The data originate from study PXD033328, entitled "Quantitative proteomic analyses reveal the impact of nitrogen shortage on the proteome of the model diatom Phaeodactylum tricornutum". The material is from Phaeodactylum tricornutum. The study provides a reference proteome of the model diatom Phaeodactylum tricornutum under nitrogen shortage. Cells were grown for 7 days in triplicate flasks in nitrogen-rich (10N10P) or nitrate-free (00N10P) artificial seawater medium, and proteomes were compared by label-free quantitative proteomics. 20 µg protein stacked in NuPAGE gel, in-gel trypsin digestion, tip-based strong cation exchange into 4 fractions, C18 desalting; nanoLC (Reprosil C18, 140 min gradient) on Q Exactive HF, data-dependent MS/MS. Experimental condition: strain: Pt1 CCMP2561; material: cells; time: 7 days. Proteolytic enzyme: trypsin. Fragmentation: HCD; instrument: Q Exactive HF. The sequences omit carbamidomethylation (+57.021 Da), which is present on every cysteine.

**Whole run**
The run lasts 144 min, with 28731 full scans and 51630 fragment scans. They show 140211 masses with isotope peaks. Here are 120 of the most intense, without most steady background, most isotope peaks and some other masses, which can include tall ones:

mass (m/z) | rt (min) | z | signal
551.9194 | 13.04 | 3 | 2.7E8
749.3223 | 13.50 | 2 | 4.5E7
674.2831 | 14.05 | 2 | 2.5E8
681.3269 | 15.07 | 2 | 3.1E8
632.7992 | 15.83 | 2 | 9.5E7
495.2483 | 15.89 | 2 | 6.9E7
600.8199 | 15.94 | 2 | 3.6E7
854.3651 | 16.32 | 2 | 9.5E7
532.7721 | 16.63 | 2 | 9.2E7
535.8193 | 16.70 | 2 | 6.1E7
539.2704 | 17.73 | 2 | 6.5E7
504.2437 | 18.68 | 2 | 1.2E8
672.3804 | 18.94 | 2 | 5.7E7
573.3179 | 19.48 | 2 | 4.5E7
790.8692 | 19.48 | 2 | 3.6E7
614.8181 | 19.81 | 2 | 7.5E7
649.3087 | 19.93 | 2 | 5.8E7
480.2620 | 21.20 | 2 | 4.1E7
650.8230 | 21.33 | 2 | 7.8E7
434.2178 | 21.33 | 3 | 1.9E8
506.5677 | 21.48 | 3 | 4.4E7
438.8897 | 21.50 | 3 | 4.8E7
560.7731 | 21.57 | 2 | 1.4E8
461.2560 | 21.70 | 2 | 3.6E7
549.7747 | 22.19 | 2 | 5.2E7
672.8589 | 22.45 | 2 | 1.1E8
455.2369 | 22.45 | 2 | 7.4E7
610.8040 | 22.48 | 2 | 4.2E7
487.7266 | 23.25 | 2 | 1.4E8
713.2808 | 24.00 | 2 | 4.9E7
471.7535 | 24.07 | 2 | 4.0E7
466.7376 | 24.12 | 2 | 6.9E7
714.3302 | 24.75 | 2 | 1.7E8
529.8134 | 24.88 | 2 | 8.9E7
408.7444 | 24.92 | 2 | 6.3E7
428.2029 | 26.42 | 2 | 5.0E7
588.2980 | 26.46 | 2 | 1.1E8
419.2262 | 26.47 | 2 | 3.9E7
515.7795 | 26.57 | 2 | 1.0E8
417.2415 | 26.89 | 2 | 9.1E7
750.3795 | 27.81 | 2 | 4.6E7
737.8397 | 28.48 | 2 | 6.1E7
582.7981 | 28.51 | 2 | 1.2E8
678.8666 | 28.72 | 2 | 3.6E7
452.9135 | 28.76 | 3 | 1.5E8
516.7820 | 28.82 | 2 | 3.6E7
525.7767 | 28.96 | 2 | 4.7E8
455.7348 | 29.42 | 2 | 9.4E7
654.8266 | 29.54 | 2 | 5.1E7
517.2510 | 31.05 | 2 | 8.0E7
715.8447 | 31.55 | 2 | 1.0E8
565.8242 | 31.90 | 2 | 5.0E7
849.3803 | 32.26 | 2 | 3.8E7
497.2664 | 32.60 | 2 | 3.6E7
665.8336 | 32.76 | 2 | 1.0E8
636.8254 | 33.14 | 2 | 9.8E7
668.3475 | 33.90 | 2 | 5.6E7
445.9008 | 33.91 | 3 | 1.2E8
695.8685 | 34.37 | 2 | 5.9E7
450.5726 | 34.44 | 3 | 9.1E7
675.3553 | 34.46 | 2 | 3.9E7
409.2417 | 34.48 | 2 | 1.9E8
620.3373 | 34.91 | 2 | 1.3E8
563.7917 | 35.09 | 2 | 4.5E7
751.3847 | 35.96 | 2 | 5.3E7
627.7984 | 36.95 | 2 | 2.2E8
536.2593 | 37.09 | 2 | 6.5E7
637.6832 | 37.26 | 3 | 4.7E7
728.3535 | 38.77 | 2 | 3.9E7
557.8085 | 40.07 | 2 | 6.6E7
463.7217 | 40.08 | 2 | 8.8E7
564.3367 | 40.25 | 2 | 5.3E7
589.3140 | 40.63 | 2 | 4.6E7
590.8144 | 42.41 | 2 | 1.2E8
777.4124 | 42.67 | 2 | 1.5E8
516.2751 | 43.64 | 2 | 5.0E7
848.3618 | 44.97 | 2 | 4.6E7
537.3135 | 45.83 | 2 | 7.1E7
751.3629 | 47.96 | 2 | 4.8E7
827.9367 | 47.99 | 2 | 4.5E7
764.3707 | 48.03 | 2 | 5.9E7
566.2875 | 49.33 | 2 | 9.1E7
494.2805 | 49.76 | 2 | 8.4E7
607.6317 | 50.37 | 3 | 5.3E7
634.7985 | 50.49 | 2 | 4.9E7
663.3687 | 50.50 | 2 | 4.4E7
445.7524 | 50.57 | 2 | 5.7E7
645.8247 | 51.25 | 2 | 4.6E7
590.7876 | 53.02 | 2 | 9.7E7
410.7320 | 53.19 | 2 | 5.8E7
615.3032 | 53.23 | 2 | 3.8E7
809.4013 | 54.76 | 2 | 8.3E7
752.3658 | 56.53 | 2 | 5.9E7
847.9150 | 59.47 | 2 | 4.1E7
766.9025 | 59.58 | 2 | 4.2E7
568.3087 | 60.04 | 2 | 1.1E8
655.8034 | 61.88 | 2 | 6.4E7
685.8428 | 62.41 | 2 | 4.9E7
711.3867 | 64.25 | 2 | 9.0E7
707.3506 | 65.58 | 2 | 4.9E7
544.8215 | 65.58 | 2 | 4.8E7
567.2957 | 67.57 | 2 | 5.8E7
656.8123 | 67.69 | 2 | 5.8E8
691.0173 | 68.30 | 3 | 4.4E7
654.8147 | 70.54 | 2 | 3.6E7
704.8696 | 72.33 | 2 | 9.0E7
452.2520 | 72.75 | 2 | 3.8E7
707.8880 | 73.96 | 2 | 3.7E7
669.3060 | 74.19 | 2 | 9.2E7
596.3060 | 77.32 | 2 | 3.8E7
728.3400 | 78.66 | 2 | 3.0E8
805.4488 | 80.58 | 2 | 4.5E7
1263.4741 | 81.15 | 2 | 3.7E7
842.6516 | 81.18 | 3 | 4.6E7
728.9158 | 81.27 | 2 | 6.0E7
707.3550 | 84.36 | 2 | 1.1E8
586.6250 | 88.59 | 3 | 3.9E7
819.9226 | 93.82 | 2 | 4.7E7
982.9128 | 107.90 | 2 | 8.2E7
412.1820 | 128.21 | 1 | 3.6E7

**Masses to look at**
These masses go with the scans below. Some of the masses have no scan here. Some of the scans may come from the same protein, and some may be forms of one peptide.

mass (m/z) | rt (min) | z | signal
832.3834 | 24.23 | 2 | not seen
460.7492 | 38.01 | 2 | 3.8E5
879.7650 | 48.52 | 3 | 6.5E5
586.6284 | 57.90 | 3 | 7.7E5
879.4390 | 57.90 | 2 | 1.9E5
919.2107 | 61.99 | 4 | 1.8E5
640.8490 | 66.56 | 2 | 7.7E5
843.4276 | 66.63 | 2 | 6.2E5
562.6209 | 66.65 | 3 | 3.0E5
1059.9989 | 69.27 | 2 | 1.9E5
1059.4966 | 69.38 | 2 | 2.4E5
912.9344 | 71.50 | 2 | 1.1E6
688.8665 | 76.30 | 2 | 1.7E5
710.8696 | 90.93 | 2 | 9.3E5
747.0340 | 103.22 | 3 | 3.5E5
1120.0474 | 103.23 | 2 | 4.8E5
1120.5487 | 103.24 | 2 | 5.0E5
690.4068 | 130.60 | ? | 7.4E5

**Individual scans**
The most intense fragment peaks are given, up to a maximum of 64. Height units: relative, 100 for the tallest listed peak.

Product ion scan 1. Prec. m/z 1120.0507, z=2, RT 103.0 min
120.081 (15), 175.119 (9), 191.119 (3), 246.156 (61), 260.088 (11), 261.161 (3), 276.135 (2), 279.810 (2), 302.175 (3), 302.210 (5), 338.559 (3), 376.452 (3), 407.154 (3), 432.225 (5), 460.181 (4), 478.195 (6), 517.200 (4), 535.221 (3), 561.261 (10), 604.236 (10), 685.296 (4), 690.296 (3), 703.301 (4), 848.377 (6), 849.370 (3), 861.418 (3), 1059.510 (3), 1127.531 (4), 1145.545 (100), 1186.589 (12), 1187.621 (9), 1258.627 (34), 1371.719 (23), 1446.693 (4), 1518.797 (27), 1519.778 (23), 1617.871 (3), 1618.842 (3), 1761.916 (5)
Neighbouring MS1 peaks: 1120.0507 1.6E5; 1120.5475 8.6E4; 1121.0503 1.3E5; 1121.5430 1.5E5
Proposed peptide: SGDFAGSVFLLPTVSAEEADAR, probability 99%
Source protein: a variant or close relative of Thioredoxin domain-containing protein (PHATRDRAFT_50084, B7GCV6)
Fragment matches: {"y11": 1145.545, "y2": 246.156, "y12": 1258.627, "y14": 1518.797, "y13": 1371.719, "imm. F": 120.081, "b3": 260.088, "b7-H2O": 604.236, "y5": 561.261, "y1": 175.119, "b5": 478.195, "y8": 848.377, "y17": 1761.916, "y4": 432.225, "y11-H2O": 1127.531, "b6-H2O": 517.200, "b8-H2O": 703.301, "b5-H2O": 460.181, "b4": 407.154, "y15": 1617.871, "y6": 690.296, "internal FL": 261.161, "b6": 535.221, "internal FAG": 276.135}

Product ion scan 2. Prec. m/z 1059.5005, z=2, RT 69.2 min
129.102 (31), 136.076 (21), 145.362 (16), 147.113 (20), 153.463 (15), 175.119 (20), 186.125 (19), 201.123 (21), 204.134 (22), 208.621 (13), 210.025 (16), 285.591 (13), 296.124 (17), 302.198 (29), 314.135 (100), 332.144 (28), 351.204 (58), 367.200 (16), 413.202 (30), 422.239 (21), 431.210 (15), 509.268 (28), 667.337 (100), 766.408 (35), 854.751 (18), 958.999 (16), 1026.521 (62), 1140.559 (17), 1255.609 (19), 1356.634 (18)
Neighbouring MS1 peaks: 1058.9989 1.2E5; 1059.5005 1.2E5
Proposed peptide: ETTVCGLTDNPYVGTSAFGK with an M+1 precursor, probability 99%
Source protein: Uncharacterized protein (PTTT1_LOCUS26850, A0A8J9S8I7)
Fragment matches: {"y7": 667.337, "b3-H2O": 314.135, "y10": 1026.521, "y3": 351.204, "y8": 766.408, "y1-H2O": 129.102, "b4-H2O": 413.202, "b3": 332.144, "y5": 509.268, "y2": 204.134, "y4": 422.239, "imm. Y": 136.076, "internal TV": 201.123, "y1": 147.113, "y12": 1255.609, "y2-H2O": 186.125, "y13": 1356.634, "y11": 1140.559, "b4": 431.210}

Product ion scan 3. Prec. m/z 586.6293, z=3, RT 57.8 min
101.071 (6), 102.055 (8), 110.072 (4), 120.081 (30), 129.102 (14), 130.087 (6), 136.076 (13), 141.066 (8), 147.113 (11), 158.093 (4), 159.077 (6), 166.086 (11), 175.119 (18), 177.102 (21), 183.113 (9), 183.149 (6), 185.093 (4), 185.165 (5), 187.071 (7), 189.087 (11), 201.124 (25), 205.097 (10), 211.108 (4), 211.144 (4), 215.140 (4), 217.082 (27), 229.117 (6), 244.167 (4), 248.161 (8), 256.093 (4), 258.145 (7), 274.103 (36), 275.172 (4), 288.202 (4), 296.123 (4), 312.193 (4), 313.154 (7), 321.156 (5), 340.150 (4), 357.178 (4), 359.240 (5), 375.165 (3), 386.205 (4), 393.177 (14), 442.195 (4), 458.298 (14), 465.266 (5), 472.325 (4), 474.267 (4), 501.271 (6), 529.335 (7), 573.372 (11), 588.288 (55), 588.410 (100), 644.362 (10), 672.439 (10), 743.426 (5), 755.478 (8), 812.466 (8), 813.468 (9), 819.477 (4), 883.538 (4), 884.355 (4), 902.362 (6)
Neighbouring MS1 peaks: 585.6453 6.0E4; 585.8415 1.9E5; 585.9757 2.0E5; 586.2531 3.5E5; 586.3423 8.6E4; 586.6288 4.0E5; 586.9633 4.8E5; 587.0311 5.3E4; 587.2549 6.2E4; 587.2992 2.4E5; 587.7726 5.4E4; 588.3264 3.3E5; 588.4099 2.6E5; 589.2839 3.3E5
Proposed peptide: ADEGSHFSALVDAPLTK, probability 99%
Source protein: Uncharacterized protein (PTTT1_LOCUS676, A0A8J9X0I9)
Fragment matches: {"imm. F": 120.081, "y4": 458.298, "y1-H2O": 129.102, "y1": 147.113, "y6": 644.362, "imm. E": 102.055, "y2": 248.161, "y5": 529.335, "b2": 187.071, "b9": 902.362, "a2": 159.077, "y1-NH3": 130.087, "y7": 743.426, "imm. H": 110.072, "b9-H2O": 884.355}

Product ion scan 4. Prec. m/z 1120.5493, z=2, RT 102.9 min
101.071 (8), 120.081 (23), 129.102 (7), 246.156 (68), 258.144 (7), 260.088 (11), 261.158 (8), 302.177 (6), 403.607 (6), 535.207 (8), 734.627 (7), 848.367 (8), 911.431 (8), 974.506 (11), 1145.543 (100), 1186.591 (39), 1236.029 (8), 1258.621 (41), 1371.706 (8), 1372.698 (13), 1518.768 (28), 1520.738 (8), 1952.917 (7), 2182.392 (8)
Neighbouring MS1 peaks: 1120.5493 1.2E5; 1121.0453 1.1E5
Proposed peptide: SGDFAGSVFLLPTVSAEEADAR with an M+1 precursor, probability 90%
Source protein: a variant or close relative of Thioredoxin domain-containing protein (PHATRDRAFT_50084, B7GCV6)
Fragment matches: {"y11": 1145.543, "y2": 246.156, "y12": 1258.621, "y14": 1518.768, "imm. F": 120.081, "y13 13C": 1372.698, "b3": 260.088, "y8": 848.367, "b6": 535.207, "internal FL": 261.158, "y13": 1371.706, "internal VSA": 258.144}

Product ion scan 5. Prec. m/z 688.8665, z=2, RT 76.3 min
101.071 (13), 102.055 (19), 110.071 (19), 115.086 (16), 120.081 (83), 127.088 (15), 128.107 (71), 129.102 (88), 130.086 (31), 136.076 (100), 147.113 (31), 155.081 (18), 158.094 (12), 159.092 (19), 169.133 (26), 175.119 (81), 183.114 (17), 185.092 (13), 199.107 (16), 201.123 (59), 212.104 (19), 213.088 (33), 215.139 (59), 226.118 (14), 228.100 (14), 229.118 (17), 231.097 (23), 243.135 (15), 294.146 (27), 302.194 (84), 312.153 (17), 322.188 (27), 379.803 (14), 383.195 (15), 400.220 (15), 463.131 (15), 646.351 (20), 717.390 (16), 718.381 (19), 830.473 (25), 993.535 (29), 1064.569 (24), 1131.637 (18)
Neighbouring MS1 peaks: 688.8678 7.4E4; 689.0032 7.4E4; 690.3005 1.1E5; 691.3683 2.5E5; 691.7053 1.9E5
Proposed peptide: DPVAYLLATEQR with an M+1 precursor, probability 98%
Source protein: Uncharacterized protein (PTTT1_LOCUS11834, A0A8J9S571)
Fragment matches: {"imm. Y": 136.076, "y1": 175.119, "b2": 213.088, "y8": 993.535, "b3-H2O": 294.146, "y7": 830.473, "y9": 1064.569, "imm. E": 102.055, "b3": 312.153, "y6": 717.390, "b4": 383.195, "a2": 185.092, "imm. Q": 101.071, "y1-NH3": 158.094}

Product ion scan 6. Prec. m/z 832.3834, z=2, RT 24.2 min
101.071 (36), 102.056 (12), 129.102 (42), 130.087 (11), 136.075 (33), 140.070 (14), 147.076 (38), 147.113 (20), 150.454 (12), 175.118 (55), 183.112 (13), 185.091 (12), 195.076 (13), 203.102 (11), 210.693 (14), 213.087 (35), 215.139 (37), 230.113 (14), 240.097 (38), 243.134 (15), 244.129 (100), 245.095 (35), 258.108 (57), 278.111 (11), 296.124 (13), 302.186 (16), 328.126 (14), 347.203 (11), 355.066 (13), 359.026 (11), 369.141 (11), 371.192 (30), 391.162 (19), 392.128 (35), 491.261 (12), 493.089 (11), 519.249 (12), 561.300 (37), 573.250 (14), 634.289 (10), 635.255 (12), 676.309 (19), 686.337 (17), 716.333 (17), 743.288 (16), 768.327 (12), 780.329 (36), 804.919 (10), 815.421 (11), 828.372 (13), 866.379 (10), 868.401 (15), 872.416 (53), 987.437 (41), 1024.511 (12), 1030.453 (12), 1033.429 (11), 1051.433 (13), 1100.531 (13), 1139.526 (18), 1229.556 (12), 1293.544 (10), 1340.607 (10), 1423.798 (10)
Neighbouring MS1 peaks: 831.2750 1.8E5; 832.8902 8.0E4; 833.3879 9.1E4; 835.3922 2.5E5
Proposed peptide: LEQELDGVNM[Oxidation]ETNR, probability 85%
Source protein: Uncharacterized protein (PTTT1_LOCUS3688, A0A8J9X132)
Fragment matches: {"y1": 175.118, "y8-CH4SO": 872.416, "a2": 215.139, "imm. Q": 101.071, "y6": 780.329, "b3": 371.192, "y6-CH4SO": 716.333, "b2": 243.134, "y10-CH4SO": 1100.531, "y9": 1051.433, "y4": 519.249, "imm. E": 102.056, "b7-NH3": 768.327, "y9-H2O": 1033.429}

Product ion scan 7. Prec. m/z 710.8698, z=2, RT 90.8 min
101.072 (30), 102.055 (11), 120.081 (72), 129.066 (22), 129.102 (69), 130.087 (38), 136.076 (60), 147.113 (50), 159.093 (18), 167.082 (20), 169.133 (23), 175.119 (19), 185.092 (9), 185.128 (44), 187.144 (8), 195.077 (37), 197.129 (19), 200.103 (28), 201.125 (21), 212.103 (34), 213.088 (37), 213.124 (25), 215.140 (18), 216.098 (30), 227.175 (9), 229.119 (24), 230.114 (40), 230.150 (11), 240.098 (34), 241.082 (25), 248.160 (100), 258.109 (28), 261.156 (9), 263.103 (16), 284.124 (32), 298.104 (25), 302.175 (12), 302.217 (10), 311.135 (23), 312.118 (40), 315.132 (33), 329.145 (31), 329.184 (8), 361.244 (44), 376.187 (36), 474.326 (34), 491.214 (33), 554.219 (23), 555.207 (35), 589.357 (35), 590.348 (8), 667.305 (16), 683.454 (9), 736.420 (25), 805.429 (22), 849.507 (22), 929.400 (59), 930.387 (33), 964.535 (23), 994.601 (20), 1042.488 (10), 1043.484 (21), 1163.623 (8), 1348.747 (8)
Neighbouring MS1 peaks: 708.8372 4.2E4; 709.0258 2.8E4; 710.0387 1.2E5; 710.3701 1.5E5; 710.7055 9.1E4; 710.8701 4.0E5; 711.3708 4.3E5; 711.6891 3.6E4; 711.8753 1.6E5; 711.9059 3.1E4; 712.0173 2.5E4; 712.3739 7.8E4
Proposed peptide: QEAQDLFDIITK, probability 99%
Source protein: Uncharacterized protein (PTTT1_LOCUS11834, A0A8J9S571)
Fragment matches: {"y2": 248.160, "imm. F": 120.081, "y1-H2O": 129.102, "b8-H2O": 929.400, "y1": 147.113, "y3": 361.244, "a2": 230.114, "b3-NH3": 312.118, "y1-NH3": 130.087, "internal DLF": 376.187, "y5": 589.357, "b5-NH3": 555.207, "y4": 474.326, "b2-H2O": 240.098, "internal DLFD": 491.214, "b8-NH3": 930.387, "internal AQD": 315.132, "b3": 329.145, "a1": 101.072, "internal AQ": 200.103, "b2": 258.109, "b2-NH3": 241.082, "y6": 736.420, "internal DL": 229.119, "y8": 964.535, "b5-H2O": 554.219, "b3-H2O": 311.135, "y7": 849.507, "internal DL-CO": 201.125, "internal IT-H2O": 197.129, "internal IT": 215.140, "internal FD": 263.103, "b6-H2O": 667.305, "imm. E": 102.055, "y2-H2O": 230.150, "b9-H2O": 1042.488, "internal II": 227.175, "internal IT-CO": 187.144, "y10": 1163.623}

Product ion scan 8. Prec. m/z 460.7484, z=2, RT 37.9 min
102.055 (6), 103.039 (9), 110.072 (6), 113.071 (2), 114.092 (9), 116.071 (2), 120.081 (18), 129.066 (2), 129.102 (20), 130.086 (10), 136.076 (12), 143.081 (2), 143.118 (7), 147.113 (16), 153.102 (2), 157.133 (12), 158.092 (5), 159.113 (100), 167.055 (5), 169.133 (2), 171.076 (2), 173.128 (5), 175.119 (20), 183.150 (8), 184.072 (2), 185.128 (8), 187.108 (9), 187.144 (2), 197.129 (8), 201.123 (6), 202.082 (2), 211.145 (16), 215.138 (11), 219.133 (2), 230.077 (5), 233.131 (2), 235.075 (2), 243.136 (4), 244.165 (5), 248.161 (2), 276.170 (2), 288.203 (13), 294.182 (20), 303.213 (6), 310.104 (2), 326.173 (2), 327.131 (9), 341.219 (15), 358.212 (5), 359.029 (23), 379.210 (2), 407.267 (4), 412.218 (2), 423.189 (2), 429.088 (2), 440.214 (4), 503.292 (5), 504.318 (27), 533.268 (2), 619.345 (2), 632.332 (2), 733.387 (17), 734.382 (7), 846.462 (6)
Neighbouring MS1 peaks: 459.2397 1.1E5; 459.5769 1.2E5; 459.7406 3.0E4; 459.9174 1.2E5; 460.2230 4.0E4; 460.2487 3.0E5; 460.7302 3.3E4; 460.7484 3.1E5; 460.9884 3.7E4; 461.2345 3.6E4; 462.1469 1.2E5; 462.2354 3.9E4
Proposed peptide: SVNDPLFK with an M+1 precursor, probability 99%
Source protein: Uncharacterized protein (PTTT1_LOCUS26850, A0A8J9S8I7)
Fragment matches: {"a2": 159.113, "y4": 504.318, "y2": 294.182, "y1-H2O": 129.102, "imm. F": 120.081, "y6": 733.387, "y1": 147.113, "internal PL": 211.145, "y1-NH3": 130.086, "internal NDP": 327.131, "b2": 187.108, "internal PL-CO": 183.150, "internal PLF": 358.212, "internal ND": 230.077, "internal NDPL": 440.214, "y3": 407.267, "internal ND-CO": 202.082, "y2-H2O": 276.170, "internal DPL": 326.173, "y5": 619.345}

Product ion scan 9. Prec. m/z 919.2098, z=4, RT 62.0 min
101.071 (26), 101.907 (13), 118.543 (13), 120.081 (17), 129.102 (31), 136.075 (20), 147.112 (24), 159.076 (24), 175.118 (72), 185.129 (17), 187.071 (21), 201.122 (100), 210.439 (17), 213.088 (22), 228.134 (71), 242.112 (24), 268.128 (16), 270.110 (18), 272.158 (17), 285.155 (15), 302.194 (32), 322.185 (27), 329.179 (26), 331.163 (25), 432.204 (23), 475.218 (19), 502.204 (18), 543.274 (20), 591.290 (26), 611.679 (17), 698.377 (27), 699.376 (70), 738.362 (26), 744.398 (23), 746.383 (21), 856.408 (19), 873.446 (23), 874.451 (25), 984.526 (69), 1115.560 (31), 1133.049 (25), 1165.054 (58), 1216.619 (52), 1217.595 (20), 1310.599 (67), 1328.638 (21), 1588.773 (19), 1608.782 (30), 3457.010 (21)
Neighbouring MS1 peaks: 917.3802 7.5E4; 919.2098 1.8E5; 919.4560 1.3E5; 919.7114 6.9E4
Proposed peptide: ASTAAVTSEAALSALPAGASNKDEM[Oxidation]EKAPGSVIVPCR with an M+1 precursor, probability 60%
Source protein: Uncharacterized protein (PHATRDRAFT_45589, B7FY69), if the peptide is right
Fragment matches: {"y1": 175.118, "y9": 984.526, "y22^2": 1165.054, "internal EKA": 329.179, "b4": 331.163, "b3-H2O": 242.112, "b2": 159.076, "y3": 432.204, "y14": 1588.773, "internal AVT": 272.158}

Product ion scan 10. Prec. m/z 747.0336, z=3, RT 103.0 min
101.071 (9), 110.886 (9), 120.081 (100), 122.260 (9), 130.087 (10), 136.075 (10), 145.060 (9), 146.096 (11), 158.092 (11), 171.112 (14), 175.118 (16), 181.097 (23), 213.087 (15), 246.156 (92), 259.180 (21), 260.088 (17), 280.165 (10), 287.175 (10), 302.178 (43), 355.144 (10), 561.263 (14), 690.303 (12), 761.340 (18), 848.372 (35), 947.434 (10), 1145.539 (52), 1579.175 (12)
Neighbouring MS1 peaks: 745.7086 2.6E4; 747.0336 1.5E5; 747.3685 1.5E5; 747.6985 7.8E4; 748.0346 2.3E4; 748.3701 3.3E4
The same neutral mass as scan 1, at another charge and at about the same time. Shared peaks include that scan's b3, y1, y2, y5, y6, y8 and y11.
Proposed peptide: SGDFAGSVFLLPTVSAEEADAR, probability 99%
Source protein: a variant or close relative of Thioredoxin domain-containing protein (PHATRDRAFT_50084, B7GCV6)
Fragment matches: {"imm. F": 120.081, "y2": 246.156, "y11": 1145.539, "y8": 848.372, "y3^2": 181.097, "y7": 761.340, "b3": 260.088, "y1": 175.118, "y5": 561.263, "y6": 690.303, "y1-NH3": 158.092, "y9": 947.434, "b2": 145.060}

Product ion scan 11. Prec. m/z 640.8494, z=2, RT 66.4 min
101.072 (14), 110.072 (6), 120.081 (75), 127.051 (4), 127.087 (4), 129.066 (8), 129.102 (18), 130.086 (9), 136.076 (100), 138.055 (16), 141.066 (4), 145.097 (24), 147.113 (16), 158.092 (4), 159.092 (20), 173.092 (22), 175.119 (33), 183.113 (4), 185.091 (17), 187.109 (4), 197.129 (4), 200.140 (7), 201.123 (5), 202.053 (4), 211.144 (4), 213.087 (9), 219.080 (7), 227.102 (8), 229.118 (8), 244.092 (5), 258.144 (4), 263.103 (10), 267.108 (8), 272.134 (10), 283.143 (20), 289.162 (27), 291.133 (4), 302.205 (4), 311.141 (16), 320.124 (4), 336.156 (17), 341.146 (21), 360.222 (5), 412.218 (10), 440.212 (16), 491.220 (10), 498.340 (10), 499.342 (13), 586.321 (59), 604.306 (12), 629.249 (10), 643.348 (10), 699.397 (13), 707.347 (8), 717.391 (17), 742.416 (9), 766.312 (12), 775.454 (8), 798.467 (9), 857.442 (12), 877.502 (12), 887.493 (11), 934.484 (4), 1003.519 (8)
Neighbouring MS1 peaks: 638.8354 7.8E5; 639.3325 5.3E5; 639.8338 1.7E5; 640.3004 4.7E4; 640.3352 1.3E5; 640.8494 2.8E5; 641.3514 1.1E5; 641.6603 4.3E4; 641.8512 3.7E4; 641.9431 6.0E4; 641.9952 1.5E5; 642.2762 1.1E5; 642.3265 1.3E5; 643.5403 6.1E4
Proposed peptide: TAYFVIPENVK, probability 99%
Source protein: Uncharacterized protein (PHATRDRAFT_45589, B7FY69)
Fragment matches: {"imm. Y": 136.076, "imm. F": 120.081, "y5": 586.321, "a2": 145.097, "b2": 173.092, "internal PEN": 341.146, "y1-H2O": 129.102, "b3": 336.156, "internal PENV": 440.212, "y1": 147.113, "y6": 699.397, "y1-NH3": 130.086, "y7": 798.467, "y3": 360.222}
Probably co-isolated: GAFDGIILSDNR [z=2] - b2 129.066, y1 175.119, y2 289.162, y4 491.220, y5 604.306, y6 717.391, y8 887.493

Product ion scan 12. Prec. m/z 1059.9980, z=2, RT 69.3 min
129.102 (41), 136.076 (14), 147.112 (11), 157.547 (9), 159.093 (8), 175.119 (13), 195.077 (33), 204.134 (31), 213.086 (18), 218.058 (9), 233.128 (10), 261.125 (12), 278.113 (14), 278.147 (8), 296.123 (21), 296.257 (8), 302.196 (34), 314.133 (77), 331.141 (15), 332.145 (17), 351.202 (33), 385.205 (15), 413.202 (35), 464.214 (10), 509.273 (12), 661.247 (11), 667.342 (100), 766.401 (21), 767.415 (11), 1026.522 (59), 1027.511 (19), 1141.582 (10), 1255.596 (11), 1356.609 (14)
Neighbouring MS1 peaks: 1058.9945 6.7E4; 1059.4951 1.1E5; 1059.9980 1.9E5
Proposed peptide: ETTVCGLTDNPYVGTSAFGK with an M+2 precursor, probability 90%
Source protein: Uncharacterized protein (PTTT1_LOCUS26850, A0A8J9S8I7)
Fragment matches: {"y7": 667.342, "b3-H2O": 314.133, "y10": 1026.522, "y1-H2O": 129.102, "b4-H2O": 413.202, "y3": 351.202, "y2": 204.134, "y8": 766.401, "b2-H2O": 213.086, "b3": 332.145, "internal CGL": 331.141, "imm. Y": 136.076, "internal PY": 261.125, "y5": 509.273, "y12": 1255.596, "y1": 147.112, "internal PY-CO": 233.128, "internal CG": 218.058}

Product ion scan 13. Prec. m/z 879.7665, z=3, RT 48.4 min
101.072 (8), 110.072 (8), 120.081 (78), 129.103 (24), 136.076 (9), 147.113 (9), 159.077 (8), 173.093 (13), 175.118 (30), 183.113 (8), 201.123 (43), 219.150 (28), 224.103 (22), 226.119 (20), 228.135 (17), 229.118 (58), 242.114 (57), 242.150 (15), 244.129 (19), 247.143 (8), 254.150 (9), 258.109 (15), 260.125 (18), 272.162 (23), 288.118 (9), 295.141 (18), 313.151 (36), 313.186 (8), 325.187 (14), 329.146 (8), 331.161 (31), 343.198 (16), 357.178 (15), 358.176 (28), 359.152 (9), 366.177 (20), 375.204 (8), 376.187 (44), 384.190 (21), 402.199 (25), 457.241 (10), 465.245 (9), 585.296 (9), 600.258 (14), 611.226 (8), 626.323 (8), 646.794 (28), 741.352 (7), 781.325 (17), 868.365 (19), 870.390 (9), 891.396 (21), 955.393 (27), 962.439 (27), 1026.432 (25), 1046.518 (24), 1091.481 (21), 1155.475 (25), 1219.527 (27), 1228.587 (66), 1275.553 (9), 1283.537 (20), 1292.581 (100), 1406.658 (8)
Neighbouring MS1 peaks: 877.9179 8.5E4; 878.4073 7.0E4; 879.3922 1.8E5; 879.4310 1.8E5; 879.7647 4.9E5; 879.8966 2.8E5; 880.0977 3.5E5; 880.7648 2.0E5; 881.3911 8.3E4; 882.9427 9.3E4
Proposed peptide: ASTAAVTSEAALSALPAGASNKDEM[Oxidation]EK with an M+1 precursor, probability 60%
Source protein: Uncharacterized protein (PHATRDRAFT_45589, B7FY69), if the peptide is right
Fragment matches: {"y12": 1292.581, "y12-CH4SO": 1228.587, "b3-H2O": 242.114, "b4-H2O": 313.151, "b4": 331.161, "y12^2": 646.794, "b5": 402.199, "y1-H2O": 129.103, "internal AVT": 272.162, "y7-H2O": 891.396, "b5-H2O": 384.190, "internal PAG": 226.119, "internal TAA": 244.129, "b3": 260.125, "internal TAAV": 343.198, "internal AAV": 242.150, "y12-NH3": 1275.553, "internal SEA": 288.118, "internal AVT-H2O": 254.150, "y1": 147.113, "b2": 159.077}

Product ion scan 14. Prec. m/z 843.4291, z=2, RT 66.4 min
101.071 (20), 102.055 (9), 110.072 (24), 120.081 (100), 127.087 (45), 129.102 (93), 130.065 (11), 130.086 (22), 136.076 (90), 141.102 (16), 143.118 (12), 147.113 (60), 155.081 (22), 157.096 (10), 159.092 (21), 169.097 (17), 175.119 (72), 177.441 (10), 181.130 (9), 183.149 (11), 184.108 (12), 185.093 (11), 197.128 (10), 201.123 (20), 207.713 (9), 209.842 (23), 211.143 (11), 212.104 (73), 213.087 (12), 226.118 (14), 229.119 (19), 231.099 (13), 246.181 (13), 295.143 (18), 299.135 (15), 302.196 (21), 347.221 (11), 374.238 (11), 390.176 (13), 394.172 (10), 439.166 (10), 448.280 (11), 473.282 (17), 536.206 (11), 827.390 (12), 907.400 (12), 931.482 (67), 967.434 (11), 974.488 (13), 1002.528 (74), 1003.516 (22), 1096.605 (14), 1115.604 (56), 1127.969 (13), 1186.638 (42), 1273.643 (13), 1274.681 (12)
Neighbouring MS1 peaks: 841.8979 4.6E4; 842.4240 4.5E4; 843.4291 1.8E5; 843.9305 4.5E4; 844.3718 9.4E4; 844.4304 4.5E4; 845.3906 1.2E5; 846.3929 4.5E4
Proposed peptide: GPGSNSALASELEGLQR, probability 99%
Source protein: Uncharacterized protein (PHATRDRAFT_45589, B7FY69)
Fragment matches: {"y9": 1002.528, "b3": 212.104, "y1": 175.119, "y8": 931.482, "y10": 1115.604, "a2": 127.087, "y11": 1186.638, "b2": 155.081, "imm. Q": 101.071, "y4": 473.282, "b4": 299.135, "a3": 184.108, "imm. E": 102.055}

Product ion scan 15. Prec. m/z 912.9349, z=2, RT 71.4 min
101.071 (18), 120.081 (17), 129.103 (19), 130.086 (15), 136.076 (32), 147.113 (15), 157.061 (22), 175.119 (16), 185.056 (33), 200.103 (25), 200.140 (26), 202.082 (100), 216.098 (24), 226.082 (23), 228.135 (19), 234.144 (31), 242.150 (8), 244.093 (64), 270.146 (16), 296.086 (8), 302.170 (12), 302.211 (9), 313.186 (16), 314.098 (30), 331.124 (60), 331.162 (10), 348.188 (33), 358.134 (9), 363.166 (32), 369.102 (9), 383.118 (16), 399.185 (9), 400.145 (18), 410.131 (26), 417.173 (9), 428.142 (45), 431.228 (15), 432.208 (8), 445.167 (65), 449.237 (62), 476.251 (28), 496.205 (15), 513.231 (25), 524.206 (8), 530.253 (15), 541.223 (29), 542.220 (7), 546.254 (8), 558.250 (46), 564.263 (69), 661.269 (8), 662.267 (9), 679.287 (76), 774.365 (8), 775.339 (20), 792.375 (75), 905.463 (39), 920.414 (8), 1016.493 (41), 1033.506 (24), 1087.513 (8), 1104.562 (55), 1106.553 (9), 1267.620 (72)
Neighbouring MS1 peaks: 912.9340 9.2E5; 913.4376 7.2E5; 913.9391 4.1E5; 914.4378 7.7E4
Proposed peptide: SNENIYAQIIDDTNSK, probability 99%
Source protein: Large ribosomal subunit protein uL18c (rpl18, A0T0J4)
Fragment matches: {"b2": 202.082, "y6": 679.287, "y7": 792.375, "y11": 1267.620, "y5": 564.263, "b4": 445.167, "internal NE": 244.093, "y4": 449.237, "b3": 331.124, "y10": 1104.562, "b5": 558.250, "b4-NH3": 428.142, "y9-NH3": 1016.493, "y8": 905.463, "y3": 348.188, "b2-NH3": 185.056, "imm. Y": 136.076, "internal YAQ": 363.166, "y2": 234.144, "b3-NH3": 314.098, "b5-NH3": 541.223, "internal IYAQ": 476.251, "internal NI-CO": 200.140, "internal AQ": 200.103, "b9": 1033.506, "internal TN": 216.098, "internal NE-H2O": 226.082, "b7-NH3": 775.339, "y1-H2O": 129.103, "internal NI": 228.135, "imm. Q": 101.071, "internal AQI": 313.186, "a5": 530.253, "y1-NH3": 130.086, "y1": 147.113, "y4-H2O": 431.228, "y3-NH3": 331.162, "a4": 417.173, "internal NEN": 358.134, "y6-NH3": 662.267, "y4-NH3": 432.208, "y6-H2O": 661.269, "y7-H2O": 774.365, "y10-NH3": 1087.513, "b8": 920.414, "y5-H2O": 546.254, "internal QI": 242.150}

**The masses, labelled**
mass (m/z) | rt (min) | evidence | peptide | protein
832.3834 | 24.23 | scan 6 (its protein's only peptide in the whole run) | LEQELDGVNM[Oxidation]ETNR | Uncharacterized protein (A0A8J9X132) (rests on one peptide)
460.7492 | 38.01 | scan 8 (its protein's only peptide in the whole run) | SVNDPLFK with an M+1 precursor | Uncharacterized protein (A0A8J9S8I7) (rests on one peptide)
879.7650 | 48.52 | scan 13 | ASTAAVTSEAALSALPAGASNKDEM[Oxidation]EK with an M+1 precursor (uncertain) | Uncharacterized protein (B7FY69), if the peptide is right
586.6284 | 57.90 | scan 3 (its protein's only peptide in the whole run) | ADEGSHFSALVDAPLTK | Uncharacterized protein (A0A8J9X0I9) (rests on one peptide)
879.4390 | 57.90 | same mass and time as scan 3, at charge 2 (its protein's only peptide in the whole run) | ADEGSHFSALVDAPLTK | Uncharacterized protein (A0A8J9X0I9) (rests on one peptide)
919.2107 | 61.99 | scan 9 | ASTAAVTSEAALSALPAGASNKDEM[Oxidation]EKAPGSVIVPCR with an M+1 precursor (uncertain) | Uncharacterized protein (B7FY69), if the peptide is right
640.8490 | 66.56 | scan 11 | TAYFVIPENVK | Uncharacterized protein (B7FY69)
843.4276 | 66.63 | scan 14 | GPGSNSALASELEGLQR | Uncharacterized protein (B7FY69)
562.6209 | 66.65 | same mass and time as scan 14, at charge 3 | GPGSNSALASELEGLQR | Uncharacterized protein (B7FY69)
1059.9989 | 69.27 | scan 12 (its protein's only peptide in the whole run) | ETTVCGLTDNPYVGTSAFGK with an M+2 precursor | Uncharacterized protein (A0A8J9S8I7) (rests on one peptide)
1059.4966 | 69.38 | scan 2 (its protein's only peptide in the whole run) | ETTVCGLTDNPYVGTSAFGK with an M+1 precursor | Uncharacterized protein (A0A8J9S8I7) (rests on one peptide)
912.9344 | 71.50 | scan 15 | SNENIYAQIIDDTNSK | rpl18
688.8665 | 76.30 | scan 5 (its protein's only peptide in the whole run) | DPVAYLLATEQR with an M+1 precursor | Uncharacterized protein (A0A8J9S571) (rests on one peptide)
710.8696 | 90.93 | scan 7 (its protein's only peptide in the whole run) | QEAQDLFDIITK | Uncharacterized protein (A0A8J9S571) (rests on one peptide)
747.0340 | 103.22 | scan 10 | SGDFAGSVFLLPTVSAEEADAR | a variant or close relative of Thioredoxin domain-containing protein (B7GCV6)
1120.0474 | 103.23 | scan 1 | SGDFAGSVFLLPTVSAEEADAR | a variant or close relative of Thioredoxin domain-containing protein (B7GCV6)
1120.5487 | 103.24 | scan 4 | SGDFAGSVFLLPTVSAEEADAR with an M+1 precursor | a variant or close relative of Thioredoxin domain-containing protein (B7GCV6)
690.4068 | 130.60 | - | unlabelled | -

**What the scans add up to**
- Scans 2, 8 and 12: 2 peptides of Uncharacterized protein (PTTT1_LOCUS26850, A0A8J9S8I7). These scans cover residues 90-109 and 127-134 of its 217 residues.
- Scans 5 and 7: 2 peptides of Uncharacterized protein (PTTT1_LOCUS11834, A0A8J9S571). These scans cover residues 6-17 and 52-63 of its 82 residues.
- Scans 11 and 14: 2 peptides of Uncharacterized protein (PHATRDRAFT_45589, B7FY69). These scans cover residues 176-192 and 293-303 of its 614 residues. Scans 9 and 13 may belong here too.